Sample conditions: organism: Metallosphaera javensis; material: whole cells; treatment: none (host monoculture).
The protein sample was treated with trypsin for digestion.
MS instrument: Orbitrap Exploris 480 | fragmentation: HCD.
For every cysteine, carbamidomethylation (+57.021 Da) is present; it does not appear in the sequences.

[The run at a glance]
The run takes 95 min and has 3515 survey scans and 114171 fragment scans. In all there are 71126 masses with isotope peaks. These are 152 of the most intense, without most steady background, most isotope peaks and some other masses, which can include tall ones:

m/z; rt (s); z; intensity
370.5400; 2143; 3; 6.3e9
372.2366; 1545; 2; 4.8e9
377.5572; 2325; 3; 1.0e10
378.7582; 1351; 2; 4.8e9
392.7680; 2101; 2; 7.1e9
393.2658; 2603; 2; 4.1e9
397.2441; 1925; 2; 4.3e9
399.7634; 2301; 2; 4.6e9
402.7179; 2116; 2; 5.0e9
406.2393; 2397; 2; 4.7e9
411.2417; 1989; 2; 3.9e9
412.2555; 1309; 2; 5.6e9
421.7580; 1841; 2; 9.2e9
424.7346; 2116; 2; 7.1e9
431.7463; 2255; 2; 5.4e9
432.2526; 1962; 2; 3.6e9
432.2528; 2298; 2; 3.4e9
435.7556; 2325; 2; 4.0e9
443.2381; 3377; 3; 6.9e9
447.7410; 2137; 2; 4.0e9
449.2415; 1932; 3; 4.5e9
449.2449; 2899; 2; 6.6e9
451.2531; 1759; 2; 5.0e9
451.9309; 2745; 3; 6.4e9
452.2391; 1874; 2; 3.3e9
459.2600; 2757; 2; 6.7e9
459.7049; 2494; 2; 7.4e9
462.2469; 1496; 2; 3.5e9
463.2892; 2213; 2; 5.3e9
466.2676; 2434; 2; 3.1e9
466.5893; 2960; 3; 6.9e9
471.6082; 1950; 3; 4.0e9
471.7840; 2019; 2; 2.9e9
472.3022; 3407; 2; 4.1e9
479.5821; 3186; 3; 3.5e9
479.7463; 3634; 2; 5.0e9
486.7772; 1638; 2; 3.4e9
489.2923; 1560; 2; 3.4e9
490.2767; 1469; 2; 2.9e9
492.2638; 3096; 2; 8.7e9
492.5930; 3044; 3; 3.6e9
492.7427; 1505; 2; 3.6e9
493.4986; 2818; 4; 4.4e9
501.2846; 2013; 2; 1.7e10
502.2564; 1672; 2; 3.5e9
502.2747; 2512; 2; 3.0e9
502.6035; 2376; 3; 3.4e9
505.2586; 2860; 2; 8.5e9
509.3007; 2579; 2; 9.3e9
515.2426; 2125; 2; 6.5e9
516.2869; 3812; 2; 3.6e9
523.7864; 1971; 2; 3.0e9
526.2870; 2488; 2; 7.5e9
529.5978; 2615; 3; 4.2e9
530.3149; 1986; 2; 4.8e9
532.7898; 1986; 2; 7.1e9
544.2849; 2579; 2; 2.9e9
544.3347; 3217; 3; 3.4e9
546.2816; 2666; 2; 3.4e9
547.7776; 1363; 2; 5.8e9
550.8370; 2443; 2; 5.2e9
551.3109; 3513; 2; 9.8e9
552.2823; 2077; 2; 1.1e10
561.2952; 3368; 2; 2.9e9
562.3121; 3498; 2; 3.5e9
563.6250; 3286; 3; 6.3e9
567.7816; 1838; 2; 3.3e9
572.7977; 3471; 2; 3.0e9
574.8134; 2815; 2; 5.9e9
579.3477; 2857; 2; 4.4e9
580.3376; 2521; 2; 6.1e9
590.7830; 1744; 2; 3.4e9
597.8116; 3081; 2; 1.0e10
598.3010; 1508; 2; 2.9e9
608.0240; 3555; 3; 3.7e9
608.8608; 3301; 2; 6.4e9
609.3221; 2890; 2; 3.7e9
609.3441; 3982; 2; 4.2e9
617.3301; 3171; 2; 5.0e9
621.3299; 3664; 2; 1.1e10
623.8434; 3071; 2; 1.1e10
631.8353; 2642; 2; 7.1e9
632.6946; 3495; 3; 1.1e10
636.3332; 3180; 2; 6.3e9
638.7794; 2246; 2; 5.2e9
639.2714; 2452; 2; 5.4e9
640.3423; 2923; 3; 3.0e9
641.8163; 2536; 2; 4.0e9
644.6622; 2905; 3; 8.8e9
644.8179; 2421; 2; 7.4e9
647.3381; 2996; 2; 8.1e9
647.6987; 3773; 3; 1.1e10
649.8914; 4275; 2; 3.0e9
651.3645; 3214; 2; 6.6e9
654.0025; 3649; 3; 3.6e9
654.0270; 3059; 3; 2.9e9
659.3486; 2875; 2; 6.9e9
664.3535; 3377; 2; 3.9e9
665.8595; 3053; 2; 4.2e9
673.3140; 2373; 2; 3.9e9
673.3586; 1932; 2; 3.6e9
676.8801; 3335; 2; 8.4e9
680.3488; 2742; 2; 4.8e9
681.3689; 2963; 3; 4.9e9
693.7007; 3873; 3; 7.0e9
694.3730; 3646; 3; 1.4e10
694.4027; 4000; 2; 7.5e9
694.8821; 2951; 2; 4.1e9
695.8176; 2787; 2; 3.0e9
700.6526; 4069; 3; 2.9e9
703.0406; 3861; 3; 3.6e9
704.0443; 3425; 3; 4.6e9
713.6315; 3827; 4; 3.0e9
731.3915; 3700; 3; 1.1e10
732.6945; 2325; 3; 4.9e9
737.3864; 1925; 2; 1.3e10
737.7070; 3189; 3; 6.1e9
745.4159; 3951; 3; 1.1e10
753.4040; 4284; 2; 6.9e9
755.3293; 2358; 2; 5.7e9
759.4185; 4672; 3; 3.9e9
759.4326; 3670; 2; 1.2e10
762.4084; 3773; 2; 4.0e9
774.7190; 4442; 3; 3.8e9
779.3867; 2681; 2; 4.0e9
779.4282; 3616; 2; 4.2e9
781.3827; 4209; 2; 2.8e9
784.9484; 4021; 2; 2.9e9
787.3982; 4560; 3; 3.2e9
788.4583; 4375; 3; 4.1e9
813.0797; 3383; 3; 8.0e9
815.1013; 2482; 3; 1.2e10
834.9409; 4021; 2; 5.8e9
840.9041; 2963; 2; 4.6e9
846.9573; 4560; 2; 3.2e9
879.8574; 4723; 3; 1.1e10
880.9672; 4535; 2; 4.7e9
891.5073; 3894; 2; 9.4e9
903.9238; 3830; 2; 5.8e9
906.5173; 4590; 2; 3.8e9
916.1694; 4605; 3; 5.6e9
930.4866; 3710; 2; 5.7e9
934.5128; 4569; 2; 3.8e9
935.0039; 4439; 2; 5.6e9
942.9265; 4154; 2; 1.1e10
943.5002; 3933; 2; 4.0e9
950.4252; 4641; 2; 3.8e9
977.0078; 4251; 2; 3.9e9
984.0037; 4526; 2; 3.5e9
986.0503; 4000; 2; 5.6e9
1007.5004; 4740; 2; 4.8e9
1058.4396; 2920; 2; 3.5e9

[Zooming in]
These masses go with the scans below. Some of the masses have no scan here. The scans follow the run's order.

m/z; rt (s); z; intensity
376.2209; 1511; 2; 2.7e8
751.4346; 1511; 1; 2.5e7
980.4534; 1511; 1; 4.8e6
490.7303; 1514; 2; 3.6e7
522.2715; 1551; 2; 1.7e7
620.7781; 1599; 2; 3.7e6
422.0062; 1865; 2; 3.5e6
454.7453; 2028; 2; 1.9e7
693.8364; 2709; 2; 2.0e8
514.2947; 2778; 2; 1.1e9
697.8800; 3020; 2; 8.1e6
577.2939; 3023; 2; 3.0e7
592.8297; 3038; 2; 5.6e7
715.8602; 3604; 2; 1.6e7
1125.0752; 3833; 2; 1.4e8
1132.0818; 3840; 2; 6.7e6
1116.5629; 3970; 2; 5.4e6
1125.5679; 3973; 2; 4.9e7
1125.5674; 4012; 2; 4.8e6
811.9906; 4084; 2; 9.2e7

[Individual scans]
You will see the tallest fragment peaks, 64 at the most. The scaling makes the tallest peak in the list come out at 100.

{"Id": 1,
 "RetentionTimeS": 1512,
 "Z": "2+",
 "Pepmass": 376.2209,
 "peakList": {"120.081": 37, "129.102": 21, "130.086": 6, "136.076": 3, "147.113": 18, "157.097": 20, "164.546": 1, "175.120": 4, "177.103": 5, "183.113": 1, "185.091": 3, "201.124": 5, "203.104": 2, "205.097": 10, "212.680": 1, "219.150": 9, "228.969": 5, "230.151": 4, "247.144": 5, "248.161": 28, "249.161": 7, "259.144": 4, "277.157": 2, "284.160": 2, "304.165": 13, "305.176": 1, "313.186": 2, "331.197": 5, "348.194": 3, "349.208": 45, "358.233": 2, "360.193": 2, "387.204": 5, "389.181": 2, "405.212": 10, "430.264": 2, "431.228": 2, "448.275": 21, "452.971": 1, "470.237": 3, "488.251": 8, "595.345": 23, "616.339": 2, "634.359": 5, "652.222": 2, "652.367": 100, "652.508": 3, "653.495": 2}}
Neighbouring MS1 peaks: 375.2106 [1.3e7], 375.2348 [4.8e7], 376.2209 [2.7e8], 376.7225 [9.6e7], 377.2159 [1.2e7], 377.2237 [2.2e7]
Explained peaks:
652.367,y6
349.208,y3
120.081,imm. F
248.161,y2
595.345,y5
448.275,y4
129.102,a2
157.097,b2
147.113,y1
304.165,b3
405.212,int(GFVT)
205.097,int(GF)
219.150,int(FV-CO)
130.086,y1-NH3
177.103,int(GF-CO)
247.144,int(FV)
331.197,y3-H2O
634.359,y6-H2O
201.124,int(VT)
230.151,y2-H2O
185.091,int(TT-H2O)
348.194,int(FVT)
203.104,int(TT)
430.264,y4-H2O
183.113,int(VT-H2O)
Match: VGFVTTK, probability 99%

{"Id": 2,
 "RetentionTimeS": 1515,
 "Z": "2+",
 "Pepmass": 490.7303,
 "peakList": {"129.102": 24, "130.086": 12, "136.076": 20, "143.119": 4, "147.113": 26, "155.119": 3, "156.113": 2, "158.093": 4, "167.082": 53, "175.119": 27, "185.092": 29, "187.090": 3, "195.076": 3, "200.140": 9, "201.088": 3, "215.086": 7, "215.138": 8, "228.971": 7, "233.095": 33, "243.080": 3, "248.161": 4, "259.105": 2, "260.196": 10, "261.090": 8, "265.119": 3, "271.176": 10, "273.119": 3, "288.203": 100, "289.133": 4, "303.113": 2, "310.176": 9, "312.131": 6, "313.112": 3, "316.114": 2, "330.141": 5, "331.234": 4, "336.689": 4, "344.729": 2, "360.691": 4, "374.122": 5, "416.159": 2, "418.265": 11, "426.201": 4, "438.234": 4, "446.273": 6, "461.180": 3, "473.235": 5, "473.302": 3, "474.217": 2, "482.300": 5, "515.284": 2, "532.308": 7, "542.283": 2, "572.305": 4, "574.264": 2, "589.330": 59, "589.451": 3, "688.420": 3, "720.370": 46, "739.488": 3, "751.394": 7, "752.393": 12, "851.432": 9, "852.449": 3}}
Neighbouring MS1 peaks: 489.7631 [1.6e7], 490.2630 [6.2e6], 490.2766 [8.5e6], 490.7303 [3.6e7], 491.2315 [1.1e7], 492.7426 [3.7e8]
Explained peaks:
589.330,y6
720.370,y7
233.095,a2
147.113,y1
129.102,y1-H2O
130.086,y1-NH3
418.265,y4
260.196,y2
261.090,b2
532.308,y5
330.141,int(GNSA)
374.122,b3-H2O
331.234,y3
572.305,y6-NH3
360.691,y7 2+
273.119,int(NSA)
243.080,b2-H2O
303.113,int(MGN)
259.105,int(GNS)
515.284,y5-NH3
Match: EMMGNSALK, probability 99%

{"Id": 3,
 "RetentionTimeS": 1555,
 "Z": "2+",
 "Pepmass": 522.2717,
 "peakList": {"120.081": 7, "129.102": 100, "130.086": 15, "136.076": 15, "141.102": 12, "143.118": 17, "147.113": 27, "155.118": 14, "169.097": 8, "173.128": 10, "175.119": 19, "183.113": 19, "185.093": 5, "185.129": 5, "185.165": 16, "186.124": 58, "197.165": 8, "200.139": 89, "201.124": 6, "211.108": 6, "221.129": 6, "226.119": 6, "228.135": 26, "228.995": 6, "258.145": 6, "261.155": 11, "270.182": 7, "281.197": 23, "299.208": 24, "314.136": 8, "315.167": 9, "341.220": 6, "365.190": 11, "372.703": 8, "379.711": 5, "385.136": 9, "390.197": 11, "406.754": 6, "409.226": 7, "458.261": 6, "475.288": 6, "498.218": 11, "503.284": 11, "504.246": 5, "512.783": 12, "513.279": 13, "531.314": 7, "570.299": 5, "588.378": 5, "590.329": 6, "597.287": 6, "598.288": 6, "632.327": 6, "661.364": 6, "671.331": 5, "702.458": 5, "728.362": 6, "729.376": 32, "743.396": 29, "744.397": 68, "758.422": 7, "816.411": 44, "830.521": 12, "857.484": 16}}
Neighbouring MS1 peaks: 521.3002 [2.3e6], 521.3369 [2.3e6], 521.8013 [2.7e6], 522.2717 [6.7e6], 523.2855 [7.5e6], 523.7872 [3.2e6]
Explained peaks:
129.102,y1-H2O
200.139,a2
816.411,y7
729.376,y6
147.113,y1
228.135,b2
130.086,y1-NH3
390.197,y3
365.190,y6 2+
503.284,y4
315.167,b3
314.136,int(SPE)
211.108,b2-NH3
632.327,y5
258.145,y2-H2O
Match: NISPELNEK, probability 99%

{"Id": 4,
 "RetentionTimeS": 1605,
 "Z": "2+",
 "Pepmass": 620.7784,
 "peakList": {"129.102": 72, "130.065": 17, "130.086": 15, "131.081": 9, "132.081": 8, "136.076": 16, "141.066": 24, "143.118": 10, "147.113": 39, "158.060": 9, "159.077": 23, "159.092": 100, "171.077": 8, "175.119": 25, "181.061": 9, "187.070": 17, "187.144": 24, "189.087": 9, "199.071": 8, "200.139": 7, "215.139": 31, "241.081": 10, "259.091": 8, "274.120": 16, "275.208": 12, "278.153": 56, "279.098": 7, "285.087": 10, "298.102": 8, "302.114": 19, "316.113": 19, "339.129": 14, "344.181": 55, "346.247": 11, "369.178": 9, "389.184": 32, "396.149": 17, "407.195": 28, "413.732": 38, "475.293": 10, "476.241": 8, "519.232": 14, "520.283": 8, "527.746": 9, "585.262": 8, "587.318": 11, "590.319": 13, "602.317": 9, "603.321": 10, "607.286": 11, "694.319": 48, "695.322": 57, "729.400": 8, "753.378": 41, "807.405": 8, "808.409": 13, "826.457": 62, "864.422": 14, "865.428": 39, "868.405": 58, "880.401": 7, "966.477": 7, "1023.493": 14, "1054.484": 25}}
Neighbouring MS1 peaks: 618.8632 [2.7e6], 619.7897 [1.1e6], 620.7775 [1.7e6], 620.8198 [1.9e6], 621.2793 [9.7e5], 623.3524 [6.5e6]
Explained peaks:
159.092,imm. W
129.102,y1-H2O
868.405,y7
753.378,y6
147.113,y1
1054.484,y8
159.077,a2
316.113,int(DEA)
187.070,b2
136.076,imm. Y
130.086,y1-NH3
519.232,y8-NH3 2+
590.319,y5
275.208,y2
346.247,y3
475.293,y4
527.746,y8 2+
585.262,y9 2+
298.102,int(DEA-H2O)
Match: ADWDYDEAKK, probability 99%

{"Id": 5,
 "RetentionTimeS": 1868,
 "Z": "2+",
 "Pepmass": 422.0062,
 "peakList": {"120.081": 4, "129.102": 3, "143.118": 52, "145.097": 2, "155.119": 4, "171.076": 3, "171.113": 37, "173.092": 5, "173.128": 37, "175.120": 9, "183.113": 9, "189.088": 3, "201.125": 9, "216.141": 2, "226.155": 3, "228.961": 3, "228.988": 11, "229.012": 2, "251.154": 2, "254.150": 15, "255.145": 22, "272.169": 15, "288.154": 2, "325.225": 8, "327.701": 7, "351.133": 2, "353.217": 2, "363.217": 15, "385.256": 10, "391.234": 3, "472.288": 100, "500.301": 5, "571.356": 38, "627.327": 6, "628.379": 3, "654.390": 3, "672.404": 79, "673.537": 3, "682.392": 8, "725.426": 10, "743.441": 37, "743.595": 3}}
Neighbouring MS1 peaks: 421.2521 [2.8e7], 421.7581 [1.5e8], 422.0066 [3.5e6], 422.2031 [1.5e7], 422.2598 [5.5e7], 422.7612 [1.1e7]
Explained peaks: -
Match: no confident match
Several fragments fit a peptide of similar m/z: VATVSLPR (2+, m/z 421.76): b2 171.113, y1 175.120, y3 385.256, y4 472.288, y5 571.356, y6 672.404, y7 743.441

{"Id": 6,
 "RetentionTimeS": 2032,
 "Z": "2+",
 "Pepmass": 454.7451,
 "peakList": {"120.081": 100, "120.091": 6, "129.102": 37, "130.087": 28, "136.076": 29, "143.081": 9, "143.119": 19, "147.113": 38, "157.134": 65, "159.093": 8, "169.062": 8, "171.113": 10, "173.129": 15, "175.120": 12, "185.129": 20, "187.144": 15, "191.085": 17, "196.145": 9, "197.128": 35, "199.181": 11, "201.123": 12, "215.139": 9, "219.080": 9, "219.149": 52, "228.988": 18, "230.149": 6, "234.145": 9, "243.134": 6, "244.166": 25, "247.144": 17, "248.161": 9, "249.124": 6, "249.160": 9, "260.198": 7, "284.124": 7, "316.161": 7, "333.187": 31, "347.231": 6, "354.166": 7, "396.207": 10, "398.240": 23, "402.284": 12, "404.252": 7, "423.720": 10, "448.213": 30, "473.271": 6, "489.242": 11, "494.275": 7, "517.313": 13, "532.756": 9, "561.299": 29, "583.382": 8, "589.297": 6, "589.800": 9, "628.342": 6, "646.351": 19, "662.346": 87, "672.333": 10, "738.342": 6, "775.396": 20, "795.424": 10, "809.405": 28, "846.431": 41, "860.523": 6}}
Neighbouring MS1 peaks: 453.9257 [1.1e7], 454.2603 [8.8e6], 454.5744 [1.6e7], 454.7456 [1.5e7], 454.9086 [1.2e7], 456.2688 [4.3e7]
Explained peaks:
120.081,imm. F
662.346,y6
219.149,a2
333.187,y3
448.213,y4
561.299,y5
809.405,y7
247.144,b2
175.120,y1
396.207,y7-H2O 2+
316.161,y3-NH3
Match: VFTIDTGR, probability 99%
Likely interfering peptide: ALLSMAEEDRVK (3+, m/z 454.57): y1 147.113, b2 185.129, y3 402.284, y5 646.351, y6 775.396, y7 846.431

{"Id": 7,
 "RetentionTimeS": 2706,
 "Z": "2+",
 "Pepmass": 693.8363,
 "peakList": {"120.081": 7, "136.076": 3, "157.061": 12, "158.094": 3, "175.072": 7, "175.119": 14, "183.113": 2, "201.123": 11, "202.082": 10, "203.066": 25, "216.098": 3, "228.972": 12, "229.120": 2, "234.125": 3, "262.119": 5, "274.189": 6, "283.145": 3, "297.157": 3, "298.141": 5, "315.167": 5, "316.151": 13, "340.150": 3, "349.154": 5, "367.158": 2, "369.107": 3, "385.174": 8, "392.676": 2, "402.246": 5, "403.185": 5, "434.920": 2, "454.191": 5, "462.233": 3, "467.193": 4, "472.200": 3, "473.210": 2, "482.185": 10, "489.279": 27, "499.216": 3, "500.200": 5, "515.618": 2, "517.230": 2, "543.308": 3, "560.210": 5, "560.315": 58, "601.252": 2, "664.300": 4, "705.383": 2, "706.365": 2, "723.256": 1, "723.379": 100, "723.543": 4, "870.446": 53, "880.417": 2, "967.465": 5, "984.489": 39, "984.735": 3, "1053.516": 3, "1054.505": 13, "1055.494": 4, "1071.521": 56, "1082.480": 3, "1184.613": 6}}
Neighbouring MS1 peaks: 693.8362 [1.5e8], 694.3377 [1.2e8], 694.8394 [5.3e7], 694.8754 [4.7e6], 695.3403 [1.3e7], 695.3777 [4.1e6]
Explained peaks:
723.379,y6
560.315,y5
1071.521,y9
870.446,y7
984.489,y8
489.279,y4
203.066,b2
175.119,y1
316.151,b3
1054.505,y9-NH3
201.123,int(LS)
202.082,int(SN)
385.174,b4-H2O
120.081,imm. F
175.072,a2
1184.613,y10
274.189,y2
403.185,b4
500.200,b5-NH3
262.119,int(NF)
967.465,y8-NH3
298.141,b3-H2O
402.246,y3
315.167,int(LSN)
664.300,b6
234.125,int(NF-CO)
136.076,imm. Y
297.157,int(LSN-H2O)
499.216,b5-H2O
1053.516,y9-H2O
462.233,int(LSNF)
158.094,y1-NH3
216.098,int(SQ)
229.120,int(DL)
517.230,b5
183.113,int(LS-H2O)
Match: SDLSNFYASQVR, probability 99%

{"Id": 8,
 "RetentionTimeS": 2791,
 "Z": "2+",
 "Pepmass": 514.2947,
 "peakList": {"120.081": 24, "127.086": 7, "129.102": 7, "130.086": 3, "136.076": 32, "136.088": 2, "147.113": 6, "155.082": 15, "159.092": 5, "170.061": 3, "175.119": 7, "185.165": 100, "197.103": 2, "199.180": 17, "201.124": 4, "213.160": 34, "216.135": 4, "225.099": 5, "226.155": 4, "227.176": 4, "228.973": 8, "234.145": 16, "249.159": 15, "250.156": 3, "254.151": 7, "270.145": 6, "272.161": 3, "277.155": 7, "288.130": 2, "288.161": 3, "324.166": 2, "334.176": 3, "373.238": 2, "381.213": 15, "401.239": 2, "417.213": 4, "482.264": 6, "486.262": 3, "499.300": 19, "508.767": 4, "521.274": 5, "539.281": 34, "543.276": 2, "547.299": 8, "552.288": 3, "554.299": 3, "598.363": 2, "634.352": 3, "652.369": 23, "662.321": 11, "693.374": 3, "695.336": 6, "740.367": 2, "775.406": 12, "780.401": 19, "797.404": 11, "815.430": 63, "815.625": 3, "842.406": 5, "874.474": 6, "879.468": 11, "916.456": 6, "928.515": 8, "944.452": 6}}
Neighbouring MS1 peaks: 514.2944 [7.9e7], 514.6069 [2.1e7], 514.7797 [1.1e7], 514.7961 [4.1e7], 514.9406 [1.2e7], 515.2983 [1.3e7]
Explained peaks:
185.165,a2
815.430,y7
539.281,y5
213.160,b2
136.076,imm. Y
120.081,imm. F
652.369,y6
234.145,y2
249.159,int(IY-CO)
381.213,y3
928.515,y8
277.155,int(IY)
129.102,y1-H2O
482.264,y4
147.113,y1
270.145,y5 2+
521.274,y5-H2O
216.135,y2-H2O
334.176,int(YLG)
272.161,int(LGT)
634.352,y6-H2O
130.086,y1-NH3
Match: VIYLGTFSK, probability 99%
Likely interfering peptide: GPVIDWVSR (2+, m/z 514.78): b2 155.082, y1 175.119, b3 254.151, y4 547.299, y6 775.406, y7 874.474

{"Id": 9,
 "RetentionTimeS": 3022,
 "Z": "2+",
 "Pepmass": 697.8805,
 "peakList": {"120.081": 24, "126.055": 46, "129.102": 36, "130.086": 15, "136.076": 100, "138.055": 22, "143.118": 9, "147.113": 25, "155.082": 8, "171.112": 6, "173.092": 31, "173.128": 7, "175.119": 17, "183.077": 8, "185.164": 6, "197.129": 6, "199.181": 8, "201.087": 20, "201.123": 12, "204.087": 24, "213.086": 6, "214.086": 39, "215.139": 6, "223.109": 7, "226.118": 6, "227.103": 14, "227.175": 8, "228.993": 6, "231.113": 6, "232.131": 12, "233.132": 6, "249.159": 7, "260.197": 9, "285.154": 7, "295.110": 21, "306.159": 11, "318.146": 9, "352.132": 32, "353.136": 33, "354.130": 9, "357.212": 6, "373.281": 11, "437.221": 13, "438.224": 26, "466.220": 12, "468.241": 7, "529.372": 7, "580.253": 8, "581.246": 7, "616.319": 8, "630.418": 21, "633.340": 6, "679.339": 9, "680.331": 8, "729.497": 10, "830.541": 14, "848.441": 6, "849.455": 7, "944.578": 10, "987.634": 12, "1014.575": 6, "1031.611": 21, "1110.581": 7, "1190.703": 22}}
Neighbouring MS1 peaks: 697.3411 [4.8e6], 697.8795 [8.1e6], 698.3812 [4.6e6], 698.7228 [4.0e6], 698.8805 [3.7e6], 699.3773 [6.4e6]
Explained peaks:
136.076,imm. Y
129.102,y1-H2O
173.092,a2
147.113,y1
1031.611,y10
630.418,y6
201.087,b2
130.086,y1-NH3
830.541,y8
373.281,y3
944.578,y9
260.197,y2
183.077,b2-H2O
529.372,y5
1014.575,y10-NH3
357.212,int(VTGV)
Match: EAYSNTVTGVLLK, probability 99%

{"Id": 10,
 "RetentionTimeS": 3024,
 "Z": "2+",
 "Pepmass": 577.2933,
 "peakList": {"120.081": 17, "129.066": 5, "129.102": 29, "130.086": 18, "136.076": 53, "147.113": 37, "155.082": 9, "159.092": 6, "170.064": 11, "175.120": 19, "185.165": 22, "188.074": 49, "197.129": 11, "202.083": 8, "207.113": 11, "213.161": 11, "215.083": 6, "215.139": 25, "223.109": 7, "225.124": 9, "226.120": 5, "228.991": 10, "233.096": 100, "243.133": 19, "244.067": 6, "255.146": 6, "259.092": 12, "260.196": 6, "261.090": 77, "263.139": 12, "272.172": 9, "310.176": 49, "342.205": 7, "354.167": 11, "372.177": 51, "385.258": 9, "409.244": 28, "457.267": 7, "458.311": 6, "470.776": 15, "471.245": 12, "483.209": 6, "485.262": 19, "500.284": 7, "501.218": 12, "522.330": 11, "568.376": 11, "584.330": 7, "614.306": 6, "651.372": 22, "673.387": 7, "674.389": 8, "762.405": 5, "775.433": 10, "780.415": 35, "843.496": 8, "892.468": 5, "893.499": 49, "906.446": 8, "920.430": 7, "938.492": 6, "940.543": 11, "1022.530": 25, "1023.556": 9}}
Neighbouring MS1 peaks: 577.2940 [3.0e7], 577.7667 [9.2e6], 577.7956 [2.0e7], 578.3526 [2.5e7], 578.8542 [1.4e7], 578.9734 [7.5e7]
Explained peaks:
233.096,a2
261.090,b2
136.076,imm. Y
372.177,int(ELE)
893.499,y7
310.176,y2
147.113,y1
780.415,y6
129.102,y1-H2O
409.244,y3
215.139,int(EL-CO)
185.165,int(IV-CO)
651.372,y5
243.133,int(EL)
485.262,int(LEEI)
130.086,y1-NH3
471.245,int(EEIV)
259.092,int(EE)
263.139,int(VY)
501.218,int(ELEE)
522.330,y4
213.161,int(IV)
354.167,int(ELE-H2O)
225.124,int(EL-H2O)
342.205,int(EIV)
762.405,y6-H2O
Match: MELEEIVYK, probability 99%

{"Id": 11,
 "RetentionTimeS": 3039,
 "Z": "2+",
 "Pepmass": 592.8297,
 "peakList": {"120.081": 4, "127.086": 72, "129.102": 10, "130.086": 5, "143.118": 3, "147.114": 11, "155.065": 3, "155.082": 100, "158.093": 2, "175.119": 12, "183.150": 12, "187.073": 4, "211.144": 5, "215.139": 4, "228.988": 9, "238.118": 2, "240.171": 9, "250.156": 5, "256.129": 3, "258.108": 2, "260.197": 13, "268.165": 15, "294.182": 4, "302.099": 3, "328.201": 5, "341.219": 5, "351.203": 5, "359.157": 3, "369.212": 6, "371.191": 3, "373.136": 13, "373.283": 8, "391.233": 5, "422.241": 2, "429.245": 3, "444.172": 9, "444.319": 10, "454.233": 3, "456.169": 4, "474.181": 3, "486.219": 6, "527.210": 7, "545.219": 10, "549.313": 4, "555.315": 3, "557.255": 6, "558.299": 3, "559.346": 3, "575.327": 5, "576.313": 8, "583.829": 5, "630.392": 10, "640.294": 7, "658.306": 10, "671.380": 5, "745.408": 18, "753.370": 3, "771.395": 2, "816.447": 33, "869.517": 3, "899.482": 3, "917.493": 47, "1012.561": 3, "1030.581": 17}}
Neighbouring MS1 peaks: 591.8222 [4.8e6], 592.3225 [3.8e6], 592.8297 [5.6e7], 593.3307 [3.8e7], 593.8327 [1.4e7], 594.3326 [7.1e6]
Explained peaks:
155.082,b2
127.086,a2
917.493,y9
816.447,y8
745.408,y7
1030.581,y10
268.165,b3
260.197,y2
373.136,int(ADAD)
183.150,int(PL-CO)
147.114,y1
444.319,y4
129.102,y1-H2O
240.171,a3
373.283,y3
369.212,b4
130.086,y1-NH3
341.219,a4
250.156,b3-H2O
583.829,precursor-H2O 2+
211.144,int(PL)
351.203,b4-H2O
215.139,int(LT)
187.073,int(AD)
1012.561,y10-H2O
559.346,y5
555.315,y11-H2O 2+
899.482,y9-H2O
371.191,int(ADAI)
359.157,int(TADA)
302.099,int(DAD)
422.241,b5-H2O
258.108,int(ADA)
Match: GPLTADADAILK, probability 99%

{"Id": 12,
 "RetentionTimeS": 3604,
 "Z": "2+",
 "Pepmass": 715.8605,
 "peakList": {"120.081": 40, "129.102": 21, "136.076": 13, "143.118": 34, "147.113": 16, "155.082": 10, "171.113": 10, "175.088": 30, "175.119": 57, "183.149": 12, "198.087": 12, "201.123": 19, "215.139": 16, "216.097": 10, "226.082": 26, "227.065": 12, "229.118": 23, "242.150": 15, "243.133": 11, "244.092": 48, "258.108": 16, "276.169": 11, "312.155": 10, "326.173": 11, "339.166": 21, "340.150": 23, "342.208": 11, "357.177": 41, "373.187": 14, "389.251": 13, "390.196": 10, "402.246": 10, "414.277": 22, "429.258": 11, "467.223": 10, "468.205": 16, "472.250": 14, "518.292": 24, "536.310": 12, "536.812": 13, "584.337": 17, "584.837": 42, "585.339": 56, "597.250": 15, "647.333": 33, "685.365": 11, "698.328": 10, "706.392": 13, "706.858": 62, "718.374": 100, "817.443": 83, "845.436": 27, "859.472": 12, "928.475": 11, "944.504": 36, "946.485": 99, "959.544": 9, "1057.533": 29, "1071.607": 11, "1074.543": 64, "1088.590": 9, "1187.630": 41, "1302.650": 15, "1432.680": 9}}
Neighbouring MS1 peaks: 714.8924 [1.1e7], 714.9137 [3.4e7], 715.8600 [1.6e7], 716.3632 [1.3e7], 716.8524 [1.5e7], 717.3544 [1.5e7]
Explained peaks:
718.374,y6
946.485,y8
817.443,y7
1074.543,y9
706.858,precursor-H2O 2+
175.119,y1
244.092,b2
1187.630,y10
357.177,b3
143.118,int(VA-CO)
647.333,y5
226.082,b2-H2O
518.292,y4
340.150,b3-NH3
229.118,int(DL)
339.166,b3-H2O
201.123,int(DL-CO)
215.139,int(LT)
468.205,b4-NH3
258.108,int(QE)
1302.650,y11
597.250,b5-NH3
242.150,int(LQ)
389.251,y3
227.065,b2-NH3
928.475,y8-H2O
243.133,int(EL)
276.169,y2
216.097,a2
467.223,b4-H2O
171.113,int(VA)
Match: QDLQEVAEELTR, probability 99%

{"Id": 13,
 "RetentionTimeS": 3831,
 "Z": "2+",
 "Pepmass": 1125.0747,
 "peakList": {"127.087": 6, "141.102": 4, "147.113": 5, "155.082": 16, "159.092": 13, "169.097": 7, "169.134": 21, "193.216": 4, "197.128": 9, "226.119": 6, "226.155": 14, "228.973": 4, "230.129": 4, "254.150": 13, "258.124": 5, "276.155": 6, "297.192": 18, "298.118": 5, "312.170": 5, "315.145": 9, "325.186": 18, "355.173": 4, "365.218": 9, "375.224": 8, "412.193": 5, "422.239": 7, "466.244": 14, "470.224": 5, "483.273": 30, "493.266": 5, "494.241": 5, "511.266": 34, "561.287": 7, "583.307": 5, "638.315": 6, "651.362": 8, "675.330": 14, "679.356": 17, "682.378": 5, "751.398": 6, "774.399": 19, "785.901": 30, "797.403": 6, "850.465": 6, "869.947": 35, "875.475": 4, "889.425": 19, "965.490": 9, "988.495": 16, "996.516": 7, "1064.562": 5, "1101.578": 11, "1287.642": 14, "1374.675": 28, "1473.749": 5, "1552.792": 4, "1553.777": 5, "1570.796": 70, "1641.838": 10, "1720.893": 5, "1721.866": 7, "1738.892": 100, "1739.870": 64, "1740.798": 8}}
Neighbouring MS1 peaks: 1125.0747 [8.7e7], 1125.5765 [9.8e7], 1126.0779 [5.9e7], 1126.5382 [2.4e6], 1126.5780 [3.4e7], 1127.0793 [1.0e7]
Explained peaks:
1738.892,y17
1570.796,y15
869.947,y17 2+
511.266,b5
785.901,y15 2+
483.273,a5
1374.675,y13
169.134,int(PV-CO)
889.425,y8
774.399,y7
325.186,int(AGPV)
679.356,b7
988.495,y9
155.082,int(GP)
675.330,y6
1287.642,y12
254.150,int(GPV)
159.092,imm. W
1101.578,y10
1641.838,y16
365.218,int(PVPA)
197.128,int(PV)
315.145,b3
375.224,y3
651.362,a7
996.516,y20 2+
561.287,y5
169.097,int(PA)
1721.866,y17-NH3
226.119,int(AGP)
127.087,int(GP-CO)
276.155,y2
470.224,int(PVSGE)
583.307,int(PVSGEI)
147.113,y1
412.193,b4
1553.777,y15-NH3
1473.749,y14
258.124,b2
875.475,b9
230.129,a2
1552.792,y15-H2O
141.102,int(PA-CO)
Match: WAGPVPAPVSGEIVDVNGEVEK, probability 99%

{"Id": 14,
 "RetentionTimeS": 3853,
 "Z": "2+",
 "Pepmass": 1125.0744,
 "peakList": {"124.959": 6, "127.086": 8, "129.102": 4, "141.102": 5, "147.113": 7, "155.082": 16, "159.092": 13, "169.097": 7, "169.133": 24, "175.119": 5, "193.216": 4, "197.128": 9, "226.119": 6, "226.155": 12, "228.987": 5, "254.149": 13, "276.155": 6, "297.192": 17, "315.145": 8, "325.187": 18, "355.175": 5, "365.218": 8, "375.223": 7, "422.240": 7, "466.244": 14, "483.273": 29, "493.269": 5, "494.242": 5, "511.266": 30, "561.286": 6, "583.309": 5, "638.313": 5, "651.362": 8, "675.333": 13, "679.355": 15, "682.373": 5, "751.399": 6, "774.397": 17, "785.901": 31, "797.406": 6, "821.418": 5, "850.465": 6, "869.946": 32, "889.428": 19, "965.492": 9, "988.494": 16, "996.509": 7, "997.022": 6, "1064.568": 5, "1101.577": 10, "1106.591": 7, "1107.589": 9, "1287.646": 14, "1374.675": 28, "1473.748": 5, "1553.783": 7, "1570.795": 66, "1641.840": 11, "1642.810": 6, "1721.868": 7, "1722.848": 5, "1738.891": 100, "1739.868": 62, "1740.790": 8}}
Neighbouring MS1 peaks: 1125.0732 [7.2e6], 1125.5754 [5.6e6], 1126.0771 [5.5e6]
Same precursor as scan 13 and at about the same time. The peaks in common include scan 13's y13, y14, y15, y15 2+, y16, y17, y17 2+ and y20 2+.
Explained peaks:
1738.891,y17
1570.795,y15
869.946,y17 2+
785.901,y15 2+
511.266,b5
483.273,a5
1374.675,y13
169.133,int(PV-CO)
889.428,y8
325.187,int(AGPV)
774.397,y7
988.494,y9
155.082,int(GP)
679.355,b7
1287.646,y12
159.092,imm. W
675.333,y6
254.149,int(GPV)
1641.840,y16
1101.577,y10
197.128,int(PV)
365.218,int(PVPA)
651.362,a7
127.086,int(GP-CO)
315.145,b3
169.097,int(PA)
375.223,y3
996.509,y20 2+
147.113,y1
1721.868,y17-NH3
1553.783,y15-NH3
561.286,y5
276.155,y2
226.119,int(AGP)
141.102,int(PA-CO)
1473.748,y14
821.418,y16 2+
583.309,int(PVSGEI)
129.102,y1-H2O
Match: WAGPVPAPVSGEIVDVNGEVEK, probability 99%

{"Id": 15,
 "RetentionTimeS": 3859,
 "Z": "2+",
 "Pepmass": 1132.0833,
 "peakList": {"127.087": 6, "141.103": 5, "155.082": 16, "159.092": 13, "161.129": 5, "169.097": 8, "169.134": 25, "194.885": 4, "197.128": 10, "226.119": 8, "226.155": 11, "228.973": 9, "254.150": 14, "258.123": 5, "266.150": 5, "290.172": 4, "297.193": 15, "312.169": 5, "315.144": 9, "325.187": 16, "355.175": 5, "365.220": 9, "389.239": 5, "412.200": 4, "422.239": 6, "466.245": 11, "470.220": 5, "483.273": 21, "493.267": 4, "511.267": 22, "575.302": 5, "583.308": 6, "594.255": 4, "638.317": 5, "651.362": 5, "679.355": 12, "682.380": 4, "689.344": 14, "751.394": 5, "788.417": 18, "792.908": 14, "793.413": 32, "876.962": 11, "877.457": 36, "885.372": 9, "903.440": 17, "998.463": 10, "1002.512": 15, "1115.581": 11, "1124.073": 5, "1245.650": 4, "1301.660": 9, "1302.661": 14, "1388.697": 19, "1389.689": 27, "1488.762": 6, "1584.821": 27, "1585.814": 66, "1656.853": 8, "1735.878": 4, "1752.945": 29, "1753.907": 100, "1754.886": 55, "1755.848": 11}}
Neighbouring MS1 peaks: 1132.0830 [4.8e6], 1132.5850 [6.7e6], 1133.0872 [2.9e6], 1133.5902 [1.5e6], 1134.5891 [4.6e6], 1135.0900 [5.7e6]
Compared with scan 13, the neutral mass is about 14.02 Da heavier. Recurring here: scan 13's b2, b3, b4, b5 and b7. Moved by the same mass: scan 13's y1 to 161.129, y2 to 290.172, y3 to 389.239, y5 to 575.302, y6 to 689.344.
Explained peaks:
1584.821,y15
1389.689,y13 isotope
511.267,b5
483.273,a5
1388.697,y13
788.417,y7
903.440,y8
325.187,int(AGPV)
1002.512,y9
1302.661,y12 isotope
689.344,y6
254.150,int(GPV)
792.908,y15 2+
159.092,imm. W
679.355,b7
1115.581,y10
876.962,y17 2+
365.220,int(PVPA)
1301.660,y12
315.144,b3
226.119,int(AGP)
583.308,int(PVSGEI)
651.362,a7
575.302,y5
389.239,y3
266.150,int(PAP)
258.123,b2
161.129,y1
1735.878,y17-NH3
290.172,y2
412.200,b4
Match: WAGPVPAPVSGEIVDVNGEVEK(+14.02), probability 70%; else WAGPVPAPVSGEIVDVNGEVE(+14.02)K, probability 20%

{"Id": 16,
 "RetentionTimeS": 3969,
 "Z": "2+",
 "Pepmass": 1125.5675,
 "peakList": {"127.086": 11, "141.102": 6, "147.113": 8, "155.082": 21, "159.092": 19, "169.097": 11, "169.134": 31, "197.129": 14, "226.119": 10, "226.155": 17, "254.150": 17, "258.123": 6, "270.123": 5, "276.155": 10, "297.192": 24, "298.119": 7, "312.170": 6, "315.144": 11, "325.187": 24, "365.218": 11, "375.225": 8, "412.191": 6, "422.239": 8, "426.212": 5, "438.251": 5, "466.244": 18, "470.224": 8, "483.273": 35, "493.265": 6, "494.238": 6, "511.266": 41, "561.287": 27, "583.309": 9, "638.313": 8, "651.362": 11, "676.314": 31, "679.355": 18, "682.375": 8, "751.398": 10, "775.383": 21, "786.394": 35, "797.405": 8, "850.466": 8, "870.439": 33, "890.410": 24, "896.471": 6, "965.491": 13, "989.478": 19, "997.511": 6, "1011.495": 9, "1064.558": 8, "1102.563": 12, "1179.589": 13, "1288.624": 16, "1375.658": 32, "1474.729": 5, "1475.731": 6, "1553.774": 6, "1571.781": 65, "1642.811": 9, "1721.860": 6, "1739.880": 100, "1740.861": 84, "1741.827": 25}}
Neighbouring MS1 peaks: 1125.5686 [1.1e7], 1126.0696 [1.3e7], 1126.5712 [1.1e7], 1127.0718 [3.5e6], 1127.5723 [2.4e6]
Relative to scan 13, this peptide measures about 0.99 Da heavier. The peaks in common include that scan's b2, b3, b5, b7, y1, y2, y3 and y5. Shifted by that mass: scan 13's y6 to 676.314, y7 to 775.383, y8 to 890.410, y9 to 989.478, y10 to 1102.563.
Explained peaks:
1739.880,y17
1571.781,y15
511.266,b5
483.273,a5
786.394,y15 2+
870.439,y17 2+
1375.658,y13
169.134,int(PV-CO)
676.314,y6
561.287,y5
325.187,int(AGPV)
890.410,y8
775.383,y7
155.082,int(GP)
989.478,y9
159.092,imm. W
679.355,b7
254.150,int(GPV)
1288.624,y12
197.129,int(PV)
1102.563,y10
651.362,a7
365.218,int(PVPA)
127.086,int(GP-CO)
315.144,b3
169.097,int(PA)
276.155,y2
226.119,int(AGP)
583.309,int(PVSGEI)
1642.811,y16
375.225,y3
470.224,int(PVSGE)
147.113,y1
1721.860,y17-H2O
141.102,int(PA-CO)
258.123,b2
1475.731,y14 isotope
1553.774,y15-H2O
1474.729,y14
Match: WAGPVPAPVSGEIVDVN(+0.98)GEVEK, probability 99%

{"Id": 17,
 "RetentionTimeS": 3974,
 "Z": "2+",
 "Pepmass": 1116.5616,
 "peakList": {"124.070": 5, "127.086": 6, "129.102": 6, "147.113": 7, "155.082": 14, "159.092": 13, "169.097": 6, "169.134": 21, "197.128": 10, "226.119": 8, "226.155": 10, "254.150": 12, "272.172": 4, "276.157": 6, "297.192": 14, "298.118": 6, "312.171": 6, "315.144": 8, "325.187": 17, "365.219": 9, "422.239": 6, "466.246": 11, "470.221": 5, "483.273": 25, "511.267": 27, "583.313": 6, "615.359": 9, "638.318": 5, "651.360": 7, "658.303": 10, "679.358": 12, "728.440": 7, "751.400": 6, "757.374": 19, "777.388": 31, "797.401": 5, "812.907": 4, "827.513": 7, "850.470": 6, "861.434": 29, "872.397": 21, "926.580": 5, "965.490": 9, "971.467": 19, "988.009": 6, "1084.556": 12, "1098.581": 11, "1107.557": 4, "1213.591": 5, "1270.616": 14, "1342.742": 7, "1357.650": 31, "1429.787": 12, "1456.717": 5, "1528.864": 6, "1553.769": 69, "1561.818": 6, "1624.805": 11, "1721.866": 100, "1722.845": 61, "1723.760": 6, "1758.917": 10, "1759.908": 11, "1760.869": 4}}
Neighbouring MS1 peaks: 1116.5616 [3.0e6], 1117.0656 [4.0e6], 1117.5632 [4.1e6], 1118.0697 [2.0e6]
Against scan 14, this peptide measures about 17.03 Da lighter. Recurring here: that scan's b3, b5, b7, y1 and y2. Shifted by that mass: scan 14's y6 to 658.303, y7 to 757.374, y8 to 872.397, y9 to 971.467, y10 to 1084.556.
Explained peaks:
1721.866,y17
1553.769,y15
1357.650,y13
777.388,y15 2+
861.434,y17 2+
511.267,b5
483.273,a5
169.134,int(PV-CO)
872.397,y8
757.374,y7
971.467,y9
325.187,int(AGPV)
155.082,int(GP)
1270.616,y12
159.092,imm. W
679.358,b7
1084.556,y10
254.150,int(GPV)
1624.805,y16
658.303,y6
197.128,int(PV)
365.219,int(PVPA)
315.144,b3
226.119,int(AGP)
147.113,y1
651.360,a7
127.086,int(GP-CO)
129.102,y1-H2O
169.097,int(PA)
583.313,int(PVSGEI)
276.157,y2
988.009,y20 2+
1456.717,y14
470.221,int(PVSGE)
1213.591,y11
1107.557,precursor-H2O 2+
812.907,y16 2+
Match: WAGPVPAPVSGEIVDVN(-17.03)GEVEK, probability 70%; else something else, probability 30%

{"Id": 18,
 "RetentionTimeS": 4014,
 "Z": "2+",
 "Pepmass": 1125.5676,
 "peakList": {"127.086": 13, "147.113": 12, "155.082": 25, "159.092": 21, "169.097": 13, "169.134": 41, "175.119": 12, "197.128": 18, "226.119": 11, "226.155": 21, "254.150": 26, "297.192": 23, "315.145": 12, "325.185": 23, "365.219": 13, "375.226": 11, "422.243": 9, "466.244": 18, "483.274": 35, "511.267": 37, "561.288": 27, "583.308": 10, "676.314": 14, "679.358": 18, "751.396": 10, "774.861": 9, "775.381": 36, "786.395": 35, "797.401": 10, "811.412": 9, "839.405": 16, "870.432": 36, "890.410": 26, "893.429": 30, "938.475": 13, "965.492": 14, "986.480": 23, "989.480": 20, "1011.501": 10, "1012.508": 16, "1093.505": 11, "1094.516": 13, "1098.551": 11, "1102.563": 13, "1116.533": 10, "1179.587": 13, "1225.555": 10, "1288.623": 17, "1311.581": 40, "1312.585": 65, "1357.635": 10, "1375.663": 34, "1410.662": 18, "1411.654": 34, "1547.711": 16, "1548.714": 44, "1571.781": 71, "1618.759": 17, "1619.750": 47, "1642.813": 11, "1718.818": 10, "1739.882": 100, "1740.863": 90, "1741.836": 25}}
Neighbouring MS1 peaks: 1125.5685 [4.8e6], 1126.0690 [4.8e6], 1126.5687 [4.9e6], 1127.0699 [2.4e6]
Same precursor as scan 16. Recurring here: that scan's y10, y12, y13, y15, y15 2+, y16, y17 and y17 2+.
Explained peaks:
1739.882,y17
1571.781,y15
511.267,b5
870.432,y17 2+
775.381,y7
786.395,y15 2+
483.274,a5
1375.663,y13
561.288,y5
890.410,y8
254.150,int(GPV)
325.185,int(AGPV)
159.092,imm. W
989.480,y9
679.358,b7
1288.623,y12
676.314,y6
1102.563,y10
365.219,int(PVPA)
147.113,y1
315.145,b3
1642.813,y16
226.119,int(AGP)
375.226,y3
1357.635,y13-H2O
583.308,int(PVSGEI)
Match: WAGPVPAPVSGEIVDVN(+0.98)GEVEK, probability 99%

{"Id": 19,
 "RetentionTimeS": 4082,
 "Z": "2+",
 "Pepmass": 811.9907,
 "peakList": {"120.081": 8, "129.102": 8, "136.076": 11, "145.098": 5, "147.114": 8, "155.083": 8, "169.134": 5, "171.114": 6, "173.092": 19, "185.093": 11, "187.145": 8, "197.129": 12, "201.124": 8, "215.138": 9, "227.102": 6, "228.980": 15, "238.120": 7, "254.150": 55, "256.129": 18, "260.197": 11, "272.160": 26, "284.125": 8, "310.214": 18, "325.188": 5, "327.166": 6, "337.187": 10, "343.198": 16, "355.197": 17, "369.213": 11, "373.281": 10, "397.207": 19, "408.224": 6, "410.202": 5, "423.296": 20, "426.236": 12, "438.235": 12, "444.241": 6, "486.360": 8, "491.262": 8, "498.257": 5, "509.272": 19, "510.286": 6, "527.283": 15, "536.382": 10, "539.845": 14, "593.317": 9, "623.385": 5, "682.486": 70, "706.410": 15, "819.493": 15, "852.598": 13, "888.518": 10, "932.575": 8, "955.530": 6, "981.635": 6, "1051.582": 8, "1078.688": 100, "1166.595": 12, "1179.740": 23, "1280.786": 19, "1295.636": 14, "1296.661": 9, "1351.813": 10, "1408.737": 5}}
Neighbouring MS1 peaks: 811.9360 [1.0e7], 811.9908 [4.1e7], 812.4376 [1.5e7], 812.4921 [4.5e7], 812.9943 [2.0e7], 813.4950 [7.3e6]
Explained peaks:
1078.688,y10
682.486,y6
254.150,b3-H2O
272.160,b3
1179.740,y11
423.296,int(IPVI)
173.092,b2
1280.786,y12
397.207,int(PEGI)
310.214,int(IPV)
343.198,b4
527.283,b6-H2O
539.845,y10 2+
852.598,y8
197.129,int(PV)
426.236,b5-H2O
260.197,y2
536.382,int(PVIIL)
373.281,y3
1351.813,y13
129.102,y1-H2O
486.360,y4
155.083,b2-H2O
147.114,y1
201.124,int(TV)
284.125,int(PEG)
171.114,int(VA)
981.635,y9
227.102,int(PE)
444.241,b5
145.098,a2
169.134,int(PV-CO)
325.188,b4-H2O
Match: ATVATTPEGIPVIILK, probability 99%

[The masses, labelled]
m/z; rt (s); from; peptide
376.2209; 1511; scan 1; VGFVTTK
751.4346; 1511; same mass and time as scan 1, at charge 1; VGFVTTK
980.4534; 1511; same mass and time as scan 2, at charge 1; EMMGNSALK
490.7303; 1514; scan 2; EMMGNSALK
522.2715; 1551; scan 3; NISPELNEK
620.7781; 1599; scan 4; ADWDYDEAKK
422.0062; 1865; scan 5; unknown
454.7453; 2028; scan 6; VFTIDTGR
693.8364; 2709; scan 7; SDLSNFYASQVR
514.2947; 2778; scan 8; VIYLGTFSK
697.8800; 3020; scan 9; EAYSNTVTGVLLK
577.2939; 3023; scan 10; MELEEIVYK
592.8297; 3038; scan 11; GPLTADADAILK
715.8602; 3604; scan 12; QDLQEVAEELTR
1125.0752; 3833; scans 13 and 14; WAGPVPAPVSGEIVDVNGEVEK
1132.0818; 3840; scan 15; WAGPVPAPVSGEIVDVNGEVEK(+14.02) (site uncertain)
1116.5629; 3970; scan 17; WAGPVPAPVSGEIVDVN(-17.03)GEVEK (uncertain)
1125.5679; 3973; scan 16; WAGPVPAPVSGEIVDVN(+0.98)GEVEK
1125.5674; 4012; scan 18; WAGPVPAPVSGEIVDVN(+0.98)GEVEK
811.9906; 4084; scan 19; ATVATTPEGIPVIILK